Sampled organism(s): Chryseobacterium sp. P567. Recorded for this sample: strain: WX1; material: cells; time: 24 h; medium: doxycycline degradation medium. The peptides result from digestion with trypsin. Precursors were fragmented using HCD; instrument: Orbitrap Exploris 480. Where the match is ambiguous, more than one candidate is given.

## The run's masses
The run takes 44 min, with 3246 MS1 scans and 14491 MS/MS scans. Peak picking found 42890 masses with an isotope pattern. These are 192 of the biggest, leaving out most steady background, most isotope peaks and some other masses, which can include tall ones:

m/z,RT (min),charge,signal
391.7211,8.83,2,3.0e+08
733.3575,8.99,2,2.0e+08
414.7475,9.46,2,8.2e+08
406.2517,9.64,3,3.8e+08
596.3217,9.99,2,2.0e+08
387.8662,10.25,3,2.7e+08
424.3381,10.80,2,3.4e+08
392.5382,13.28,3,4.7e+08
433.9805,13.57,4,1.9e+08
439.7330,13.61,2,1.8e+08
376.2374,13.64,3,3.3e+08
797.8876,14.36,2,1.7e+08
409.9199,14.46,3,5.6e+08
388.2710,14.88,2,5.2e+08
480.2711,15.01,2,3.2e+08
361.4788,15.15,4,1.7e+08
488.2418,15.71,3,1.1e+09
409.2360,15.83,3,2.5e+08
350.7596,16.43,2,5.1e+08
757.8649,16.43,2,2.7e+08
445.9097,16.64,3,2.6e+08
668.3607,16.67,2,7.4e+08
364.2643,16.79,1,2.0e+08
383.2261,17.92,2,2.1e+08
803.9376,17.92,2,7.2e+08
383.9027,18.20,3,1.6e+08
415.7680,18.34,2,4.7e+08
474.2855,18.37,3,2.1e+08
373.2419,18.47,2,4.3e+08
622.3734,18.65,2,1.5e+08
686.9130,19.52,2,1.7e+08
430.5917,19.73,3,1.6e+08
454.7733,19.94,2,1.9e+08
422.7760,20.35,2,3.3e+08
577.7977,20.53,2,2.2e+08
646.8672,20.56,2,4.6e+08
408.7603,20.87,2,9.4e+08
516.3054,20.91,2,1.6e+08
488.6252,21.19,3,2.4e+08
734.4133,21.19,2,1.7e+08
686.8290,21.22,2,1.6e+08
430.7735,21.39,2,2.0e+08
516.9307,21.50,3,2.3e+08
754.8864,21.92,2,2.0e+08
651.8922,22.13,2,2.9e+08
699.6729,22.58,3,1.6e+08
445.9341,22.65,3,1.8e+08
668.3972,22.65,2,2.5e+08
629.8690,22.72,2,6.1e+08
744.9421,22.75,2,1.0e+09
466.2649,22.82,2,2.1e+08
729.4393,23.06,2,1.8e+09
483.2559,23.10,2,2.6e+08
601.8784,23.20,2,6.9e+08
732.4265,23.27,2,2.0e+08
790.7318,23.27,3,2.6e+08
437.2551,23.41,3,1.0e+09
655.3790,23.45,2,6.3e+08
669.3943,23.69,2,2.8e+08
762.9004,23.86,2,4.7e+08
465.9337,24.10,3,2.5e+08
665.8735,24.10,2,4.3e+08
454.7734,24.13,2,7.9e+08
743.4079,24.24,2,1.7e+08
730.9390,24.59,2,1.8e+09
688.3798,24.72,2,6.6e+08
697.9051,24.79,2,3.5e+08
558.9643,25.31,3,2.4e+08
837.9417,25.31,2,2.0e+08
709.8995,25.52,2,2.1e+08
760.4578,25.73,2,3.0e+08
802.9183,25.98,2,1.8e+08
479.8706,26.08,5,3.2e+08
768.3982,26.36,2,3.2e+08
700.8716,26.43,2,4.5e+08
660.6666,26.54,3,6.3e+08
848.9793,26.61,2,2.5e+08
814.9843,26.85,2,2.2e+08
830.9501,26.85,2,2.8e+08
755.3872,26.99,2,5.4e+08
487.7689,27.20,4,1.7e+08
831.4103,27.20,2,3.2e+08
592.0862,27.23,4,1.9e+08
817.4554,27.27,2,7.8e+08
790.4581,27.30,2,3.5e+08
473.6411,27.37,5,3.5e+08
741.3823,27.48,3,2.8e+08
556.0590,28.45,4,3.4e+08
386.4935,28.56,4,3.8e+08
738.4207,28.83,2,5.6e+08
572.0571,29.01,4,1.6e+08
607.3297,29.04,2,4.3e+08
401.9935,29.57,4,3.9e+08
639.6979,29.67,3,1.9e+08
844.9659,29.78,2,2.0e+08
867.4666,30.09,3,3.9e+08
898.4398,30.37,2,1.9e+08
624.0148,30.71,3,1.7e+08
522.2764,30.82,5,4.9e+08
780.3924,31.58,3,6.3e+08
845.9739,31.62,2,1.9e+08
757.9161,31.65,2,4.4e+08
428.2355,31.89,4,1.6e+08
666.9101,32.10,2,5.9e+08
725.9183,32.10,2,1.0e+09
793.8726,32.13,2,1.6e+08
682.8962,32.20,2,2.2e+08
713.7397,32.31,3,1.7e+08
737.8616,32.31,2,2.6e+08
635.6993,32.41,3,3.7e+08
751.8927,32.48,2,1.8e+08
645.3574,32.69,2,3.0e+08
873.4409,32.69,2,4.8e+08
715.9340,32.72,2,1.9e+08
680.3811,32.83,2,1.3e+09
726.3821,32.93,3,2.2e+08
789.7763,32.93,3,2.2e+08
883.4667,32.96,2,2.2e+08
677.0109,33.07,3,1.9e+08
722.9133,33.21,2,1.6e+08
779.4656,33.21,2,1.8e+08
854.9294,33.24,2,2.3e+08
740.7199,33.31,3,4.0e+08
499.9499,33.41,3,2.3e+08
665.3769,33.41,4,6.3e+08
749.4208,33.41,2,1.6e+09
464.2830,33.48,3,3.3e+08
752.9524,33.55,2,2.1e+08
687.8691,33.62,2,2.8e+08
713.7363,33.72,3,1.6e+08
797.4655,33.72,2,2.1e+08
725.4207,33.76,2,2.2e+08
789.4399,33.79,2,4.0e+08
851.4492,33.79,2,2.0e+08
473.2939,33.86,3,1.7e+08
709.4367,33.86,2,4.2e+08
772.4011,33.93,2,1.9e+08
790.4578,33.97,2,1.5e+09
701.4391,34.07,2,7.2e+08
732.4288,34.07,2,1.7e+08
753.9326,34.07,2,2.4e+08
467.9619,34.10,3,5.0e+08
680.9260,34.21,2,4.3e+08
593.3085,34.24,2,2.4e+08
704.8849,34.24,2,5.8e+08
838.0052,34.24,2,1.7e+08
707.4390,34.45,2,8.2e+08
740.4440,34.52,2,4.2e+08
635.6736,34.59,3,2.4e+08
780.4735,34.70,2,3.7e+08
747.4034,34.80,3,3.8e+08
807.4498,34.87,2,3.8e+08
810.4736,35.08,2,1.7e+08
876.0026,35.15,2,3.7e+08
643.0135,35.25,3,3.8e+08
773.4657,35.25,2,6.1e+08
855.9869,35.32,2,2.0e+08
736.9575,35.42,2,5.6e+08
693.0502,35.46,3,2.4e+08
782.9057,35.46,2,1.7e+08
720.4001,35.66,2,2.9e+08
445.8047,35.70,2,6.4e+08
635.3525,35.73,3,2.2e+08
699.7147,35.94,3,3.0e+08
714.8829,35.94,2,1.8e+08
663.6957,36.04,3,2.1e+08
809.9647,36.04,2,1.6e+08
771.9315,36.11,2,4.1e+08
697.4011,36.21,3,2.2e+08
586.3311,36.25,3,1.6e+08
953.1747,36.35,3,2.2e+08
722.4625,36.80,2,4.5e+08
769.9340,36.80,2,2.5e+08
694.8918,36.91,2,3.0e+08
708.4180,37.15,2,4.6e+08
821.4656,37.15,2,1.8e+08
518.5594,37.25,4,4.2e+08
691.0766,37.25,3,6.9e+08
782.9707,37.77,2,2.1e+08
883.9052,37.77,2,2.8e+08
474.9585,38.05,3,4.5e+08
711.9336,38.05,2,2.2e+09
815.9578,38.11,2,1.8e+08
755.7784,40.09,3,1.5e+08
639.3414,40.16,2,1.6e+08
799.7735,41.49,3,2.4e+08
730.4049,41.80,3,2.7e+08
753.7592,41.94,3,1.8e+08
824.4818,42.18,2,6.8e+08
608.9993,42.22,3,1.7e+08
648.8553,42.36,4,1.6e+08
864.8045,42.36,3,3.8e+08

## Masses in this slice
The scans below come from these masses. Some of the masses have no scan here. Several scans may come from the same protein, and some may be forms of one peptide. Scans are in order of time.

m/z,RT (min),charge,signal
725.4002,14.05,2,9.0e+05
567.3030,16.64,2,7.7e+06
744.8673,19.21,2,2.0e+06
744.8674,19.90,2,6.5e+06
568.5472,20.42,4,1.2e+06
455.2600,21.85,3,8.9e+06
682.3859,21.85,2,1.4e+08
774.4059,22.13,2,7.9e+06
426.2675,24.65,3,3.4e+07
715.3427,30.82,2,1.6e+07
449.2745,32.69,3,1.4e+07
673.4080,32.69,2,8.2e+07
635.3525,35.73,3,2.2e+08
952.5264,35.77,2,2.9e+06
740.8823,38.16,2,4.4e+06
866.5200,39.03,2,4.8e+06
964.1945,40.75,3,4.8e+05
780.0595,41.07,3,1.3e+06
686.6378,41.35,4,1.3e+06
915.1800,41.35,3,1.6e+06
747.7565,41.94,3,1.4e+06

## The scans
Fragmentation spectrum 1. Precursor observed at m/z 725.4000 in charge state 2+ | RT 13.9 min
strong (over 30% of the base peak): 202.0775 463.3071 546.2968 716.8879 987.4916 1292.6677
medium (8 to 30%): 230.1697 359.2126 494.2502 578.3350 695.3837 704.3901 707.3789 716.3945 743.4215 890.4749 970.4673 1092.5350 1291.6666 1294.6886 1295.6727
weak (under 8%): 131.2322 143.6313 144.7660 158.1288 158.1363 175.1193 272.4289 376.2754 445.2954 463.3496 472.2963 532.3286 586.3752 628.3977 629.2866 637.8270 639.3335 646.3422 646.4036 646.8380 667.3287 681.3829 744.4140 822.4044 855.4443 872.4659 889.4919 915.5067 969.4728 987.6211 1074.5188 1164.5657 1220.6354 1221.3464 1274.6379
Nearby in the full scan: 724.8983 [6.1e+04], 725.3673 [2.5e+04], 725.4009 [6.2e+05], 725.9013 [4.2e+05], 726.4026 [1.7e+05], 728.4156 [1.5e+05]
Annotated peaks: intact tag 230.1697 | b1 359.2126 | y1 376.2754 | y2-18 445.2954 | y2 463.3071 | b2 472.2963 | b6(2+) 494.2502 | y7(2+) 546.2968 | y3 578.3350 | b3 628.3977 | y4 707.3789 | parent-18(2+) 716.3945 | parent-17(2+) 716.8879 | b4 743.4215 | y5 822.4044 | b5-17 855.4443 | b5 872.4659 | b6-17 970.4673 | b6 987.4916 | b7 1074.5188
Ranking:
  (tmt)-ELRDEN(deam)SK(tmt)	99%

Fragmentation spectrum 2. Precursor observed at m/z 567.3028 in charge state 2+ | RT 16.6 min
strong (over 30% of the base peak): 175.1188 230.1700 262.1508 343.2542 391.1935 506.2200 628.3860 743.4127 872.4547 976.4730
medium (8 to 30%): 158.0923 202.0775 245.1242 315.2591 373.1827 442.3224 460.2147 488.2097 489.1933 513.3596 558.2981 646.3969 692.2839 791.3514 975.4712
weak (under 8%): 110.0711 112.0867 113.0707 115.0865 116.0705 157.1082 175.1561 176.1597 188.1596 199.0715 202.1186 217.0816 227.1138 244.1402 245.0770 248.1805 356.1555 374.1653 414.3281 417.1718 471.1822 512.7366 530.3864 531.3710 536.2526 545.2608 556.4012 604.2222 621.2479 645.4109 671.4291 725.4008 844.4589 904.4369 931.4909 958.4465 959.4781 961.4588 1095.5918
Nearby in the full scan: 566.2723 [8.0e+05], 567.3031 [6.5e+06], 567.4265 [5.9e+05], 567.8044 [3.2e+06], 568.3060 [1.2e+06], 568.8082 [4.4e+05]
Annotated peaks: imm R-17 112.0867 | y1-18 157.1082 | y1-17 158.0923 | y1 175.1188 | internal-ES-18 199.0715 | internal-ES 217.0816 | intact tag 230.1700 | y2-18 244.1402 | internal-N(deam)E 245.0770 | y2-17 245.1242 | y2 262.1508 | a1 315.2591 | b1 343.2542 | y3-18 373.1827 | y3-17 374.1653 | y3 391.1935 | a2 414.3281 | b2 442.3224 | y4-18 488.2097 | y4-17 489.1933 | y4 506.2200 | b3 513.3596 | parent-18(2+) 558.2981 | y5-17 604.2222 | y5 621.2479 | b4 628.3860 | y6 692.2839 | b5-18 725.4008 | b5 743.4127 | y7 791.3514 | a6 844.4589 | b6 872.4547
Ranking:
  (tmt)-LVADN(deam)ESR	99%

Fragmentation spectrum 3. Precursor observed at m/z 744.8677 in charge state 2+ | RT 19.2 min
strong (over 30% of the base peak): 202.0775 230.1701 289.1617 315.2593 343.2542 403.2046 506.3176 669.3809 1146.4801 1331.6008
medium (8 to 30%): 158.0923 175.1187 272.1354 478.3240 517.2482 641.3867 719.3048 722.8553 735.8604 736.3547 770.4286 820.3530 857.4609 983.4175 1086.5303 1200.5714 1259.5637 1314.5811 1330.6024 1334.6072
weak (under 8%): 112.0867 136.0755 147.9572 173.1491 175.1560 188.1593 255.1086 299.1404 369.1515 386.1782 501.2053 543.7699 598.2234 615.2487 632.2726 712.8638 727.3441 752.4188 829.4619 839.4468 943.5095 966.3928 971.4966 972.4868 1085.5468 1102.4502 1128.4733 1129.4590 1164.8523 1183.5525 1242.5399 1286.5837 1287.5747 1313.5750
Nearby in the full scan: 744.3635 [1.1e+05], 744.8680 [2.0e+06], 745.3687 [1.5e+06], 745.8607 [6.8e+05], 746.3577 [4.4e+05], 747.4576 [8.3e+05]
Annotated peaks: imm R-17 112.0867 | imm Y 136.0755 | y1-17 158.0923 | y1 175.1187 | intact tag 230.1701 | y2-17 272.1354 | y2 289.1617 | a1 315.2593 | b1 343.2542 | y3-17 386.1782 | y3 403.2046 | a2 478.3240 | y4-17 501.2053 | b2 506.3176 | y5-17 615.2487 | y5 632.2726 | a3 641.3867 | b3 669.3809 | y6 719.3048 | parent-18(2+) 735.8604 | parent-17(2+) 736.3547 | b4-18 752.4188 | b4 770.4286 | y7 820.3530 | a5 829.4619 | b5-18 839.4468 | b5 857.4609 | a6 943.5095 | y8-17 966.3928 | b6 971.4966 | y8 983.4175 | b7 1086.5303 | y9-18 1128.4733 | y9-17 1129.4590 | y9 1146.4801 | b8-17 1183.5525 | b8 1200.5714
Ranking:
  (tmt)-IYYTSNN(deam)NNR	55%
  (tmt)-IYYTSN(deam)NNNR	40%

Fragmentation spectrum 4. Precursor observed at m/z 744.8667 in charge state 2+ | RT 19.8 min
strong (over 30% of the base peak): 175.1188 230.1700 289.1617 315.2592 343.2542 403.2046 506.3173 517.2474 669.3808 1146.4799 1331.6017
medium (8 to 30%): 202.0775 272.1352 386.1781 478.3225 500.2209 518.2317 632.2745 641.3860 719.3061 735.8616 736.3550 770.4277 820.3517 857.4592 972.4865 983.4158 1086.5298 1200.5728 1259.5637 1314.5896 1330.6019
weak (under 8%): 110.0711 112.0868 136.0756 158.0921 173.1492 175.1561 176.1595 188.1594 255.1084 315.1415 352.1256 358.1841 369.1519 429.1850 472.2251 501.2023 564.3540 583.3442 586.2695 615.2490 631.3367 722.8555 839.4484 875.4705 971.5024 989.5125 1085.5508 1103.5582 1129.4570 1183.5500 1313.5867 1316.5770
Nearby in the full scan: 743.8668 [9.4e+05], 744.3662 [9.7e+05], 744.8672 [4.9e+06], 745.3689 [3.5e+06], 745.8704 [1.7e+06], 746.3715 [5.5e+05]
Annotated peaks: imm R-17 112.0868 | imm Y 136.0756 | y1-17 158.0921 | y1 175.1188 | intact tag 230.1700 | y2-17 272.1352 | y2 289.1617 | a1 315.2592 | b1 343.2542 | y3-17 386.1781 | y3 403.2046 | a2 478.3225 | y4-18 500.2209 | y4-17 501.2023 | b2 506.3173 | y4 518.2317 | y5-17 615.2490 | y5 632.2745 | a3 641.3860 | b3 669.3808 | y6 719.3061 | parent-18(2+) 735.8616 | parent-17(2+) 736.3550 | b4 770.4277 | y7 820.3517 | b5-18 839.4484 | b5 857.4592 | b6 971.5024 | y8 983.4158 | b7 1086.5298 | y9-17 1129.4570 | y9 1146.4799 | b8-17 1183.5500 | b8 1200.5728
Ranking:
  (tmt)-IYYTSNN(deam)NNR	65%
  (tmt)-IYYTSN(deam)NNNR	30%

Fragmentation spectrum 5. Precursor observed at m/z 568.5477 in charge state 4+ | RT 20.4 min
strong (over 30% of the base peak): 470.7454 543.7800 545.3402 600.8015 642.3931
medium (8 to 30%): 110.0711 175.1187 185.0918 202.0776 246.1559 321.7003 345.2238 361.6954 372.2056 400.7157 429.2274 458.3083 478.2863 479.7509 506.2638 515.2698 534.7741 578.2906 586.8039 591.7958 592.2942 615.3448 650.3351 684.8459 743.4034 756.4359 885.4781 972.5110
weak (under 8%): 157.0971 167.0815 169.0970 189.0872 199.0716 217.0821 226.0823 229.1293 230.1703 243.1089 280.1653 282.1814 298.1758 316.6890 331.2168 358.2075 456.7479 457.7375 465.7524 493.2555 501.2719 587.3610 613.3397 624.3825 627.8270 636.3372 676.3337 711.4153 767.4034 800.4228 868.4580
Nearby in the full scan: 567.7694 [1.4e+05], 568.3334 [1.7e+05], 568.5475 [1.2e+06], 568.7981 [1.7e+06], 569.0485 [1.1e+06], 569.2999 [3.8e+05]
Annotated peaks: imm H 110.0711 | internal-PS-28 157.0971 | internal-PS-18 167.0815 | y1 175.1187 | internal-PS 185.0918 | internal-SE-28 189.0872 | internal-SE-18 199.0716 | internal-SE 217.0821 | y2-17 229.1293 | intact tag 230.1703 | internal-QGG 243.1089 | y2 246.1559 | internal-PSI-18 280.1653 | internal-PSI 298.1758 | y6(2+) 321.7003 | b1 331.2168 | y3 345.2238 | b4(2+) 372.2056 | b5(2+) 400.7157 | b6(2+) 429.2274 | y4 458.3083 | b7-18(2+) 470.7454 | b2 478.2863 | b7(2+) 479.7509 | b8-18(2+) 506.2638 | b8(2+) 515.2698 | b9-18(2+) 534.7741 | b9(2+) 543.7800 | y5 545.3402 | b10-18(2+) 591.7958 | b10-17(2+) 592.2942 | b10(2+) 600.8015 | b3 615.3448 | y6-18 624.3825 | y6 642.3931 | b11(2+) 650.3351 | b12-18(2+) 684.8459 | b4 743.4034 | y7 756.4359 | b5 800.4228 | y8-17 868.4580 | y8 885.4781 | y9 972.5110
Ranking:
  (tmt)-TFHQGGTAGNVSENPSIVAR	99%

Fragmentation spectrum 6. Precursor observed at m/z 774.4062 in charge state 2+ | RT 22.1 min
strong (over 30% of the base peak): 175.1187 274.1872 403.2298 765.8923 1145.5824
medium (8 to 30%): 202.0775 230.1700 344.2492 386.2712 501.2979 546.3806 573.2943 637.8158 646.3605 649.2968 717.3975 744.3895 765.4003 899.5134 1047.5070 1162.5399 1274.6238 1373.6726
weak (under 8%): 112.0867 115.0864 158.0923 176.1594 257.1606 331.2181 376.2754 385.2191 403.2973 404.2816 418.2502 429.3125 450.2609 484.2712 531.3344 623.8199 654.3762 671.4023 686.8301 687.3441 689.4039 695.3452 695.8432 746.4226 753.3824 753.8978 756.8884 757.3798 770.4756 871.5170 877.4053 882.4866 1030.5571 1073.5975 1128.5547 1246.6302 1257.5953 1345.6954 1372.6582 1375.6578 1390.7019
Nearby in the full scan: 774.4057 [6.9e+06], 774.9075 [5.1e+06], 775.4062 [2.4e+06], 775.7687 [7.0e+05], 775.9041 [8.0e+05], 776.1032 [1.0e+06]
Annotated peaks: imm R-17 112.0867 | y1-17 158.0923 | y1 175.1187 | intact tag 230.1700 | y2-17 257.1606 | y2 274.1872 | y3-18 385.2191 | b1 386.2712 | y3 403.2298 | b6(2+) 450.2609 | b2-17 484.2712 | b2 501.2979 | b8(2+) 573.2943 | b9(2+) 637.8158 | y5 649.2968 | b4-17 654.3762 | b4 671.4023 | b10(2+) 687.3441 | parent-18(2+) 765.4003 | parent-17(2+) 765.8923 | b5 770.4756 | a6 871.5170 | y7 877.4053 | b6-17 882.4866 | b6 899.5134 | b7 1030.5571 | y9 1047.5070 | b8-17 1128.5547 | b8 1145.5824 | y10 1162.5399 | a9 1246.6302 | b9-17 1257.5953 | b9 1274.6238
Ranking:
  (tmt)-RDGIVEMDEVR	99%

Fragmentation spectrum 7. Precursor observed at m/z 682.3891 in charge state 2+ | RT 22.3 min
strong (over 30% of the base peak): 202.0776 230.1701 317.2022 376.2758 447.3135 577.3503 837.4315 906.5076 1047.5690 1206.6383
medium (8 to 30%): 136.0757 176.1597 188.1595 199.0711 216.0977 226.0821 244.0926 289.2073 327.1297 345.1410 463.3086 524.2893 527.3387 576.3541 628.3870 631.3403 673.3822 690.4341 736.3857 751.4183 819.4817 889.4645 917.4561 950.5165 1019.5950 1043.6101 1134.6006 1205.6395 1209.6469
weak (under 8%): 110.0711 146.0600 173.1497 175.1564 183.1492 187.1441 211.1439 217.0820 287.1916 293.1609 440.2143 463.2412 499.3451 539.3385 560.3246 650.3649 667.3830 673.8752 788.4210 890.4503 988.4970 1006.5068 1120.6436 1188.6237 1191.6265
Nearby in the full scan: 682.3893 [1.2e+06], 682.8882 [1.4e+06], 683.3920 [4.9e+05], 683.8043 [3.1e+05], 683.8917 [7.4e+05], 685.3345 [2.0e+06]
Annotated peaks: intact tag 230.1701 | a1 289.2073 | b1 317.2022 | y1 376.2758 | y2 447.3135 | a3 499.3451 | y7(2+) 524.2893 | b3 527.3387 | y3 576.3541 | b4 628.3870 | parent-18(2+) 673.3822 | parent-17(2+) 673.8752 | y4 736.3857 | b5 788.4210 | y5 837.4315 | a6 889.4645 | b6 917.4561 | y6 950.5165 | b7 988.4970 | y7 1047.5690
Ranking:
  (tmt)-SPLTC(cam)EAK(tmt)	99%

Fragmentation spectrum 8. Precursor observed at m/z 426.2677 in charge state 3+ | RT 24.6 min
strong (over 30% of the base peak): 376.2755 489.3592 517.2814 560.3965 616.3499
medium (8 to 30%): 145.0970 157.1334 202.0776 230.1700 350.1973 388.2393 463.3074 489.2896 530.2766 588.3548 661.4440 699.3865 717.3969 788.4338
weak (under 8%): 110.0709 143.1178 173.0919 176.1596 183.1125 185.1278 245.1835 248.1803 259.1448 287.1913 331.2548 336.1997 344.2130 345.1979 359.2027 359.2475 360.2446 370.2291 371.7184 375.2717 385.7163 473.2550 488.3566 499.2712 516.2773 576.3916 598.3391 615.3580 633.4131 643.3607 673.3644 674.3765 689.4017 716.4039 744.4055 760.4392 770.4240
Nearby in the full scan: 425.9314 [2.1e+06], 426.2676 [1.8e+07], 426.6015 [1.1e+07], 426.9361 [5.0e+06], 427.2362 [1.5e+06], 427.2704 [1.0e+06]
Annotated peaks: internal-TA-28 145.0970 | internal-AL-28 157.1334 | internal-TA 173.0919 | internal-AL 185.1278 | intact tag 230.1700 | y2(2+) 245.1835 | b1 287.1913 | y1-17 359.2475 | a2 360.2446 | b2-18 370.2291 | y1 376.2755 | b2 388.2393 | a3 489.2896 | y2 489.3592 | b3-18 499.2712 | b3 517.2814 | y3 560.3965 | a4 588.3548 | b4-18 598.3391 | b4 616.3499 | y4 661.4440 | a5 689.4017 | b5-18 699.3865 | b5 717.3969 | a6 760.4392 | b6-18 770.4240 | b6 788.4338
Ranking:
  (tmt)-GTEVTALK(tmt)	99%

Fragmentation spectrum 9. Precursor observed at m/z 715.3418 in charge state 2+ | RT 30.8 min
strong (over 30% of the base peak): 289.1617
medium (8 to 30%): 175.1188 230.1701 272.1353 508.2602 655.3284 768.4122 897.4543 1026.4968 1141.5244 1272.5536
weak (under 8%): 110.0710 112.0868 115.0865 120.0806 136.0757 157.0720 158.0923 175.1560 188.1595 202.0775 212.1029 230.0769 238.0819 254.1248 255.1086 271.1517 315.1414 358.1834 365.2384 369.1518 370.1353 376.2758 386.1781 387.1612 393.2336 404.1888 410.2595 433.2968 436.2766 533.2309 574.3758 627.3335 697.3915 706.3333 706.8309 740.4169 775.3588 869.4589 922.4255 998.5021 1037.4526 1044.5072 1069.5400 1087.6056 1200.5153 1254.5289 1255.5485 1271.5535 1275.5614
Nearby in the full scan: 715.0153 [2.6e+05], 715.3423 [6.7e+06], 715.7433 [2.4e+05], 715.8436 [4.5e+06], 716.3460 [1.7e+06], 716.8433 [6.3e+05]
Annotated peaks: imm R-17 112.0868 | imm F 120.0806 | imm Y 136.0757 | y1-17 158.0923 | y1 175.1188 | internal-N(deam)N 230.0769 | intact tag 230.1701 | y2-18 271.1517 | y2-17 272.1353 | y2 289.1617 | a1 365.2384 | y3-18 386.1781 | y3-17 387.1612 | b1 393.2336 | y3 404.1888 | b2 508.2602 | y4 533.2309 | a3 627.3335 | b3 655.3284 | parent-18(2+) 706.3333 | parent-17(2+) 706.8309 | a4 740.4169 | b4 768.4122 | y6 775.3588 | a5 869.4589 | b5 897.4543 | y7 922.4255 | a6 998.5021 | b6 1026.4968 | y8 1037.4526 | b7 1141.5244
Ranking:
  (tmt)-YDFLEEN(deam)NR	99%

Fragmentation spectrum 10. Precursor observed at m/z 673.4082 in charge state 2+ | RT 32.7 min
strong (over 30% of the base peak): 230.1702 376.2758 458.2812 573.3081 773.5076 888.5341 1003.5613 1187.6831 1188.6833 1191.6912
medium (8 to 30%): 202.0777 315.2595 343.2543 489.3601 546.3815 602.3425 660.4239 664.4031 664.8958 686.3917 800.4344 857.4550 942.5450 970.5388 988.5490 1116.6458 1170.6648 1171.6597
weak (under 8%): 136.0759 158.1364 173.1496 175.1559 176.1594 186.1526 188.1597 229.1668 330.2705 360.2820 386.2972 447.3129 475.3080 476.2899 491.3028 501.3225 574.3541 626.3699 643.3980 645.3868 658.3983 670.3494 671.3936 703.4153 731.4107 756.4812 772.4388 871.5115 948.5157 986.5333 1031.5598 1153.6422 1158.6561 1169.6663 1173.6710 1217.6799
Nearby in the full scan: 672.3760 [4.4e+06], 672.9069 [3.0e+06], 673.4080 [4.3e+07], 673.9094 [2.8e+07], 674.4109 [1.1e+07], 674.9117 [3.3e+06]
Annotated peaks: intact tag 230.1702 | a1 315.2595 | b1 343.2543 | y1 376.2758 | b2 458.2812 | y2 489.3601 | y3 546.3815 | b3 573.3081 | y4-17 643.3980 | a4 658.3983 | y4 660.4239 | parent-18(2+) 664.4031 | parent-17(2+) 664.8958 | b4 686.3917 | y5-17 756.4812 | a5 772.4388 | y5 773.5076 | b5 800.4344 | b6 857.4550 | y6-17 871.5115 | y6 888.5341 | a7 942.5450 | b7 970.5388 | y7-17 986.5333 | y7 1003.5613
Ranking:
  (tmt)-IDDLNGLK(tmt)	99%

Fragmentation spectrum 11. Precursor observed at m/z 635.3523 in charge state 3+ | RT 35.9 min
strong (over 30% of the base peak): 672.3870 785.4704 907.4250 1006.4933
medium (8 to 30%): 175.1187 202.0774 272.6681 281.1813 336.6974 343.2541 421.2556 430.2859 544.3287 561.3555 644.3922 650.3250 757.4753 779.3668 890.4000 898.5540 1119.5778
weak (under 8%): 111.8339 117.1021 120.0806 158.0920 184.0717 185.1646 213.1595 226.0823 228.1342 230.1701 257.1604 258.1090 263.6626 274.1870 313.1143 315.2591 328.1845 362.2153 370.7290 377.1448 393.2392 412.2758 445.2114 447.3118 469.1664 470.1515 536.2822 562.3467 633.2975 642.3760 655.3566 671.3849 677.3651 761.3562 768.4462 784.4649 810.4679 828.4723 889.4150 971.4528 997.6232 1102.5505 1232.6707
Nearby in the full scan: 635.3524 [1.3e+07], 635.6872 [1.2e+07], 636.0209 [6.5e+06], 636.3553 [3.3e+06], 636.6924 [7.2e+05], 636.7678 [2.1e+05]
Annotated peaks: imm F 120.0806 | y1-17 158.0920 | y1 175.1187 | internal-LV-28 185.1646 | internal-LV 213.1595 | internal-VQ 228.1342 | intact tag 230.1701 | y2-17 257.1604 | internal-QE 258.1090 | y2 274.1870 | a1 315.2591 | b1 343.2541 | internal-NDF 377.1448 | b2-18 412.2758 | y3 421.2556 | b2 430.2859 | y7-18(2+) 445.2114 | y4 536.2822 | b3 544.3287 | y5-17 633.2975 | a4 644.3922 | y5 650.3250 | b4-17 655.3566 | b4 672.3870 | a5 757.4753 | y6-18 761.3562 | b5-17 768.4462 | y6 779.3668 | b5 785.4704 | y7-18 889.4150 | y7-17 890.4000 | b6 898.5540 | y7 907.4250 | b7 997.6232 | y8 1006.4933 | y9-17 1102.5505 | y9 1119.5778 | y10 1232.6707
Ranking:
  (tmt)-LSNQILVQENDFVR	99%

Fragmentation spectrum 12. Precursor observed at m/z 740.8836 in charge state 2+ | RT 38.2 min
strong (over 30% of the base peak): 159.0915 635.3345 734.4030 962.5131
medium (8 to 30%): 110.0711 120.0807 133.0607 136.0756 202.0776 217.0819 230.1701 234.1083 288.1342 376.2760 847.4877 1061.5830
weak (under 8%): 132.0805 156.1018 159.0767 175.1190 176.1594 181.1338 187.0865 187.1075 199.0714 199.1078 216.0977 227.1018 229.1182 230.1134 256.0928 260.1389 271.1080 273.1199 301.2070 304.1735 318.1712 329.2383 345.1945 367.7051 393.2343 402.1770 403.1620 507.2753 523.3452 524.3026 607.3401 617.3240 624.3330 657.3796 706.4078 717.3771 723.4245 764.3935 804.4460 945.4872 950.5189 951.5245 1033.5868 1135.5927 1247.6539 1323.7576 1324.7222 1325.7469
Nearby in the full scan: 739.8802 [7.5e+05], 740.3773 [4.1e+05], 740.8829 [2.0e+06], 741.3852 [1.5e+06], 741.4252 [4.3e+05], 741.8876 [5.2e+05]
Annotated peaks: y1 133.0607 | imm Y 136.0756 | imm W 159.0915 | y2-18 216.0977 | y2-17 217.0819 | internal-ID 229.1182 | intact tag 230.1701 | y2 234.1083 | internal-WT-28 260.1389 | internal-WT 288.1342 | b1 393.2343 | y3-18 402.1770 | y3-17 403.1620 | b2 507.2753 | a3 607.3401 | b3-18 617.3240 | b3 635.3345 | a4 706.4078 | b4-17 717.3771 | b4 734.4030 | b5 847.4877 | b6-17 945.4872 | b6 962.5131 | a7 1033.5868 | b7 1061.5830 | b8 1247.6539
Ranking:
  (tmt)-YNQVIDVWTN	99%

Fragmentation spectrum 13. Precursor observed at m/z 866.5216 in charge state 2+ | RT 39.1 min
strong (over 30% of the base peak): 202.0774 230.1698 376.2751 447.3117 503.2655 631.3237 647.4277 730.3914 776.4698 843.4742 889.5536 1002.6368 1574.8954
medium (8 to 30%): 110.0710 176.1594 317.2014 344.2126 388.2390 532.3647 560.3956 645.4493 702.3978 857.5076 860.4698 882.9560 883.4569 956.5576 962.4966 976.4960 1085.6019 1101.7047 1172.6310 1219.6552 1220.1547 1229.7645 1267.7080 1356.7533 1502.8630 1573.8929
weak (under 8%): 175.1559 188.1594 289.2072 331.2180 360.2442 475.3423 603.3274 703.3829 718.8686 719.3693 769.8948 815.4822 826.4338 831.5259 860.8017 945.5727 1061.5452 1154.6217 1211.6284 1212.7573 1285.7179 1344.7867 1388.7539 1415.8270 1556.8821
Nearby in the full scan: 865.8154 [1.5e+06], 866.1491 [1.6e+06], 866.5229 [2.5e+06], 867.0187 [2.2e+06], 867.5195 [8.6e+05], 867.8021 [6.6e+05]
Annotated peaks: intact tag 230.1698 | a1 289.2072 | b1 317.2014 | a2 360.2442 | y1 376.2751 | b2 388.2390 | y2 447.3117 | b3 503.2655 | y3 560.3956 | a4 603.3274 | b4 631.3237 | y4 647.4277 | a5 702.3978 | b5 730.3914 | y5 776.4698 | a6 815.4822 | b6 843.4742 | parent-18(2+) 857.5076 | y6 889.5536 | b7 956.5576 | y7 1002.6368 | b8 1085.6019 | y8 1101.7047 | b9-18 1154.6217 | b9 1172.6310 | y9 1229.7645 | b10-18 1267.7080 | b10 1285.7179 | y10 1344.7867 | b11 1356.7533 | y11 1415.8270
Ranking:
  (tmt)-SADQVIIESLAK(tmt)	90%

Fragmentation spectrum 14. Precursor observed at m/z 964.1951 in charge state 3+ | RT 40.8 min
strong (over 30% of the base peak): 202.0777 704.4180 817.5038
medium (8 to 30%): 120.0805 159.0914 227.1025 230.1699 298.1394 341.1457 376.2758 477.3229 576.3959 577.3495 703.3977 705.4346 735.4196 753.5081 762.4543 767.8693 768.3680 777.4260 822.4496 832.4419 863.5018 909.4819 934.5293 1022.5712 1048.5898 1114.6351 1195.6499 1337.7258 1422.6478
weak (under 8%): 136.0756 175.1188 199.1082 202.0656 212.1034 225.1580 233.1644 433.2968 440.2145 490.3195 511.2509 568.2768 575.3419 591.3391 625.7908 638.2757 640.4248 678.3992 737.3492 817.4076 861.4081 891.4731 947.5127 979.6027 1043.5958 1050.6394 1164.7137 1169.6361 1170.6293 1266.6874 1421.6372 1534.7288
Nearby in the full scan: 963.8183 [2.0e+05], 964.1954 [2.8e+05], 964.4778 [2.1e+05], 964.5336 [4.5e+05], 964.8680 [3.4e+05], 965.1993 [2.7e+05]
Annotated peaks: imm F 120.0805 | intact tag 230.1699 | internal-PEA 298.1394 | internal-PEN 341.1457 | y1 376.2758 | internal-PENV 440.2145 | y2 477.3229 | internal-PENVA 511.2509 | y3 576.3959 | b3 591.3391 | internal-PEAPEN 638.2757 | b4-64 640.4248 | b4 704.4180 | y4 705.4346 | b5-64 753.5081 | y5 762.4543 | b5 817.5038 | y6 863.5018 | y7 934.5293 | b7-64 979.6027 | b7 1043.5958 | y8 1048.5898 | b8-64 1050.6394 | b8 1114.6351 | y9 1195.6499 | y10 1266.6874 | y11 1337.7258
Ranking:
  (tmt)-M(ox)ITIIPEAPENVAAFNATGEVTK(tmt)	99%

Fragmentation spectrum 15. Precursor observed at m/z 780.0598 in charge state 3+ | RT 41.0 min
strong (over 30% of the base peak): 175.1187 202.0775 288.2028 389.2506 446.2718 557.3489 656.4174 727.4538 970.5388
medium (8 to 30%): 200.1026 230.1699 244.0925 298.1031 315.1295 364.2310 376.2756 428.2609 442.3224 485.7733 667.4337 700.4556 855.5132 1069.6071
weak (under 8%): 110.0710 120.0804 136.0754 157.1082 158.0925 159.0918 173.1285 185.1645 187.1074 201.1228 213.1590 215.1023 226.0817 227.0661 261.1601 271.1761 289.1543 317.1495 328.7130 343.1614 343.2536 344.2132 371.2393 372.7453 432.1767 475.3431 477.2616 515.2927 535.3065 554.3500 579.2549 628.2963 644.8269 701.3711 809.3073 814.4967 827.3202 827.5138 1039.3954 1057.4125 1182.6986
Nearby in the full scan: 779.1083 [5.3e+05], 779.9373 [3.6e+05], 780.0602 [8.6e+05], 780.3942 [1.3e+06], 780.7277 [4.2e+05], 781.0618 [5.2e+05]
Annotated peaks: y1-18 157.1082 | y1-17 158.0925 | internal-VT-28 173.1285 | y1 175.1187 | internal-VI-28 185.1645 | internal-VD-28 187.1074 | internal-AQ 200.1026 | internal-VT 201.1228 | internal-VI 213.1590 | internal-VD 215.1023 | intact tag 230.1699 | internal-QD 244.0925 | y2-17 271.1761 | y2 288.2028 | internal-AQD 315.1295 | internal-QDV 343.1614 | b1 343.2536 | y3-18 371.2393 | y3 389.2506 | y4-18 428.2609 | b2 442.3224 | y4 446.2718 | b3 557.3489 | y5-18 579.2549 | b4 656.4174 | b5 727.4538 | y7-18 809.3073 | y7 827.3202 | a6 827.5138 | b6 855.5132 | b7 970.5388 | y9-18 1039.3954 | y9 1057.4125 | b8 1069.6071 | b9 1182.6986
Ranking:
  (tmt)-LVDVAQDVIVTEDDC(triox)GTLR	90%

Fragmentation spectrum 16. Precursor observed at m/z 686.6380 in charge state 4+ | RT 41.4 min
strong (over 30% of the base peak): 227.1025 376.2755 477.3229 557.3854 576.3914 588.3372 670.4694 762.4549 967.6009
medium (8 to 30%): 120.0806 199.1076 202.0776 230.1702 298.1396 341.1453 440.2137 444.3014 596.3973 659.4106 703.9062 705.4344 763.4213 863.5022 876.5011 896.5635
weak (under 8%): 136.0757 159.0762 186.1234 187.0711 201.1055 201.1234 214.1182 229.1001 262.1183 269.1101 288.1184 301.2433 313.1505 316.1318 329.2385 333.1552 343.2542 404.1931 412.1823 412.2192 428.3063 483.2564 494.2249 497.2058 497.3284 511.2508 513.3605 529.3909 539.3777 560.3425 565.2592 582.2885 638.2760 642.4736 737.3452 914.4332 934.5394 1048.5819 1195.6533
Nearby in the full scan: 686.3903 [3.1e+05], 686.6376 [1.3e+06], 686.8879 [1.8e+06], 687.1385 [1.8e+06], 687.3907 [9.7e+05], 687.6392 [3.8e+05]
Compared with scan 14, this peptide measures about 147.04 Da lighter. Recurring here: scan 14's y2, y3, y4, y5, y6, y7, y8 and y9. Shifted by that mass: that scan's b3 to 444.3014 (b2 here), b4 to 557.3854 (b3 here), b5 to 670.4694 (b4 here), b7 to 896.5635 (b6 here), b8 to 967.6009 (b7 here).
Annotated peaks: imm F 120.0806 | internal-TG 159.0762 | internal-NV-28 186.1234 | internal-GE 187.0711 | internal-PE-28 199.1076 | internal-VT 201.1234 | internal-NV 214.1182 | internal-PE 227.1025 | intact tag 230.1702 | internal-FN 262.1183 | internal-TGE 288.1184 | internal-PEA 298.1396 | internal-AFN 333.1552 | internal-PEN 341.1453 | b1 343.2542 | y1 376.2755 | internal-AAFN 404.1931 | internal-APEN 412.1823 | internal-PENV 440.2137 | b2 444.3014 | y2 477.3229 | internal-PENVA 511.2508 | a3 529.3909 | b3-18 539.3777 | b3 557.3854 | y3 576.3914 | internal-PENVAA 582.2885 | internal-PEAPEN 638.2760 | a4 642.4736 | b4 670.4694 | y4 705.4344 | y5 762.4549 | y6 863.5022 | b6 896.5635 | y7 934.5394 | b7 967.6009 | y8 1048.5819 | y9 1195.6533
Ranking:
  (tmt)-ITIIPEAPENVAAFNATGEVTK(tmt)	99%

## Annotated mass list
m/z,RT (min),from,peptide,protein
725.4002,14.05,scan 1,(tmt)-ELRDEN(deam)SK(tmt),rpoC
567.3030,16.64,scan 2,(tmt)-LVADN(deam)ESR,rpoC
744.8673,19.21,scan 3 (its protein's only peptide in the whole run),(tmt)-IYYTSNN(deam)NNR (site uncertain),DUF4290 domain-containing protein (A0A411DK45) (rests on one peptide)
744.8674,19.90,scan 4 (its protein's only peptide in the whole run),(tmt)-IYYTSNN(deam)NNR (site uncertain),DUF4290 domain-containing protein (A0A411DK45) (rests on one peptide)
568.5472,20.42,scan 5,(tmt)-TFHQGGTAGNVSENPSIVAR,rpoC
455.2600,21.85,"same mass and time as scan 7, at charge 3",(tmt)-SPLTC(cam)EAK(tmt),rpoC
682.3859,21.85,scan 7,(tmt)-SPLTC(cam)EAK(tmt),rpoC
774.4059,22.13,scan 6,(tmt)-RDGIVEMDEVR,rpoC
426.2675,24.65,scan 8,(tmt)-GTEVTALK(tmt),rpoC
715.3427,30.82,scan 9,(tmt)-YDFLEEN(deam)NR,rpoC
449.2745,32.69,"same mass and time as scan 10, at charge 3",(tmt)-IDDLNGLK(tmt),rpoC
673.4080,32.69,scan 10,(tmt)-IDDLNGLK(tmt),rpoC
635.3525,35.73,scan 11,(tmt)-LSNQILVQENDFVR,rpoC
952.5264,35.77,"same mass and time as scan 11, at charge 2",(tmt)-LSNQILVQENDFVR,rpoC
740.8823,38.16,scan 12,(tmt)-YNQVIDVWTN,rpoC
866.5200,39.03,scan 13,(tmt)-SADQVIIESLAK(tmt),rpoC
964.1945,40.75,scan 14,(tmt)-M(ox)ITIIPEAPENVAAFNATGEVTK(tmt),STAS/SEC14 domain-containing protein (A0A4U8W1Y2)
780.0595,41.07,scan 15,(tmt)-LVDVAQDVIVTEDDC(triox)GTLR,rpoC
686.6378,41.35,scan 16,(tmt)-ITIIPEAPENVAAFNATGEVTK(tmt),STAS/SEC14 domain-containing protein (A0A4U8W1Y2)
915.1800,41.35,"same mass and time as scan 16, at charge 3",(tmt)-ITIIPEAPENVAAFNATGEVTK(tmt),STAS/SEC14 domain-containing protein (A0A4U8W1Y2)
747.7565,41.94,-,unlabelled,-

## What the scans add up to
- Scans 1, 2, 5, 6, 7, 8, 9, 10, 11, 12, 13 and 15: 12 peptides of DNA-directed RNA polymerase subunit beta' (rpoC, A0A411DI51, Chryseobacterium indologenes). These scans cover residues 691-700, 807-833, 866-877, 891-898, 941-971, 995-1002, 1191-1204, 1282-1290, 1316-1323 and 1381-1388 of its 1421 residues.
- Scans 14 and 16: 2 peptides of STAS/SEC14 domain-containing protein (EG352_21115, A0A4U8W1Y2, Chryseobacterium indologenes). These scans cover residues 1-23 of its 126 residues.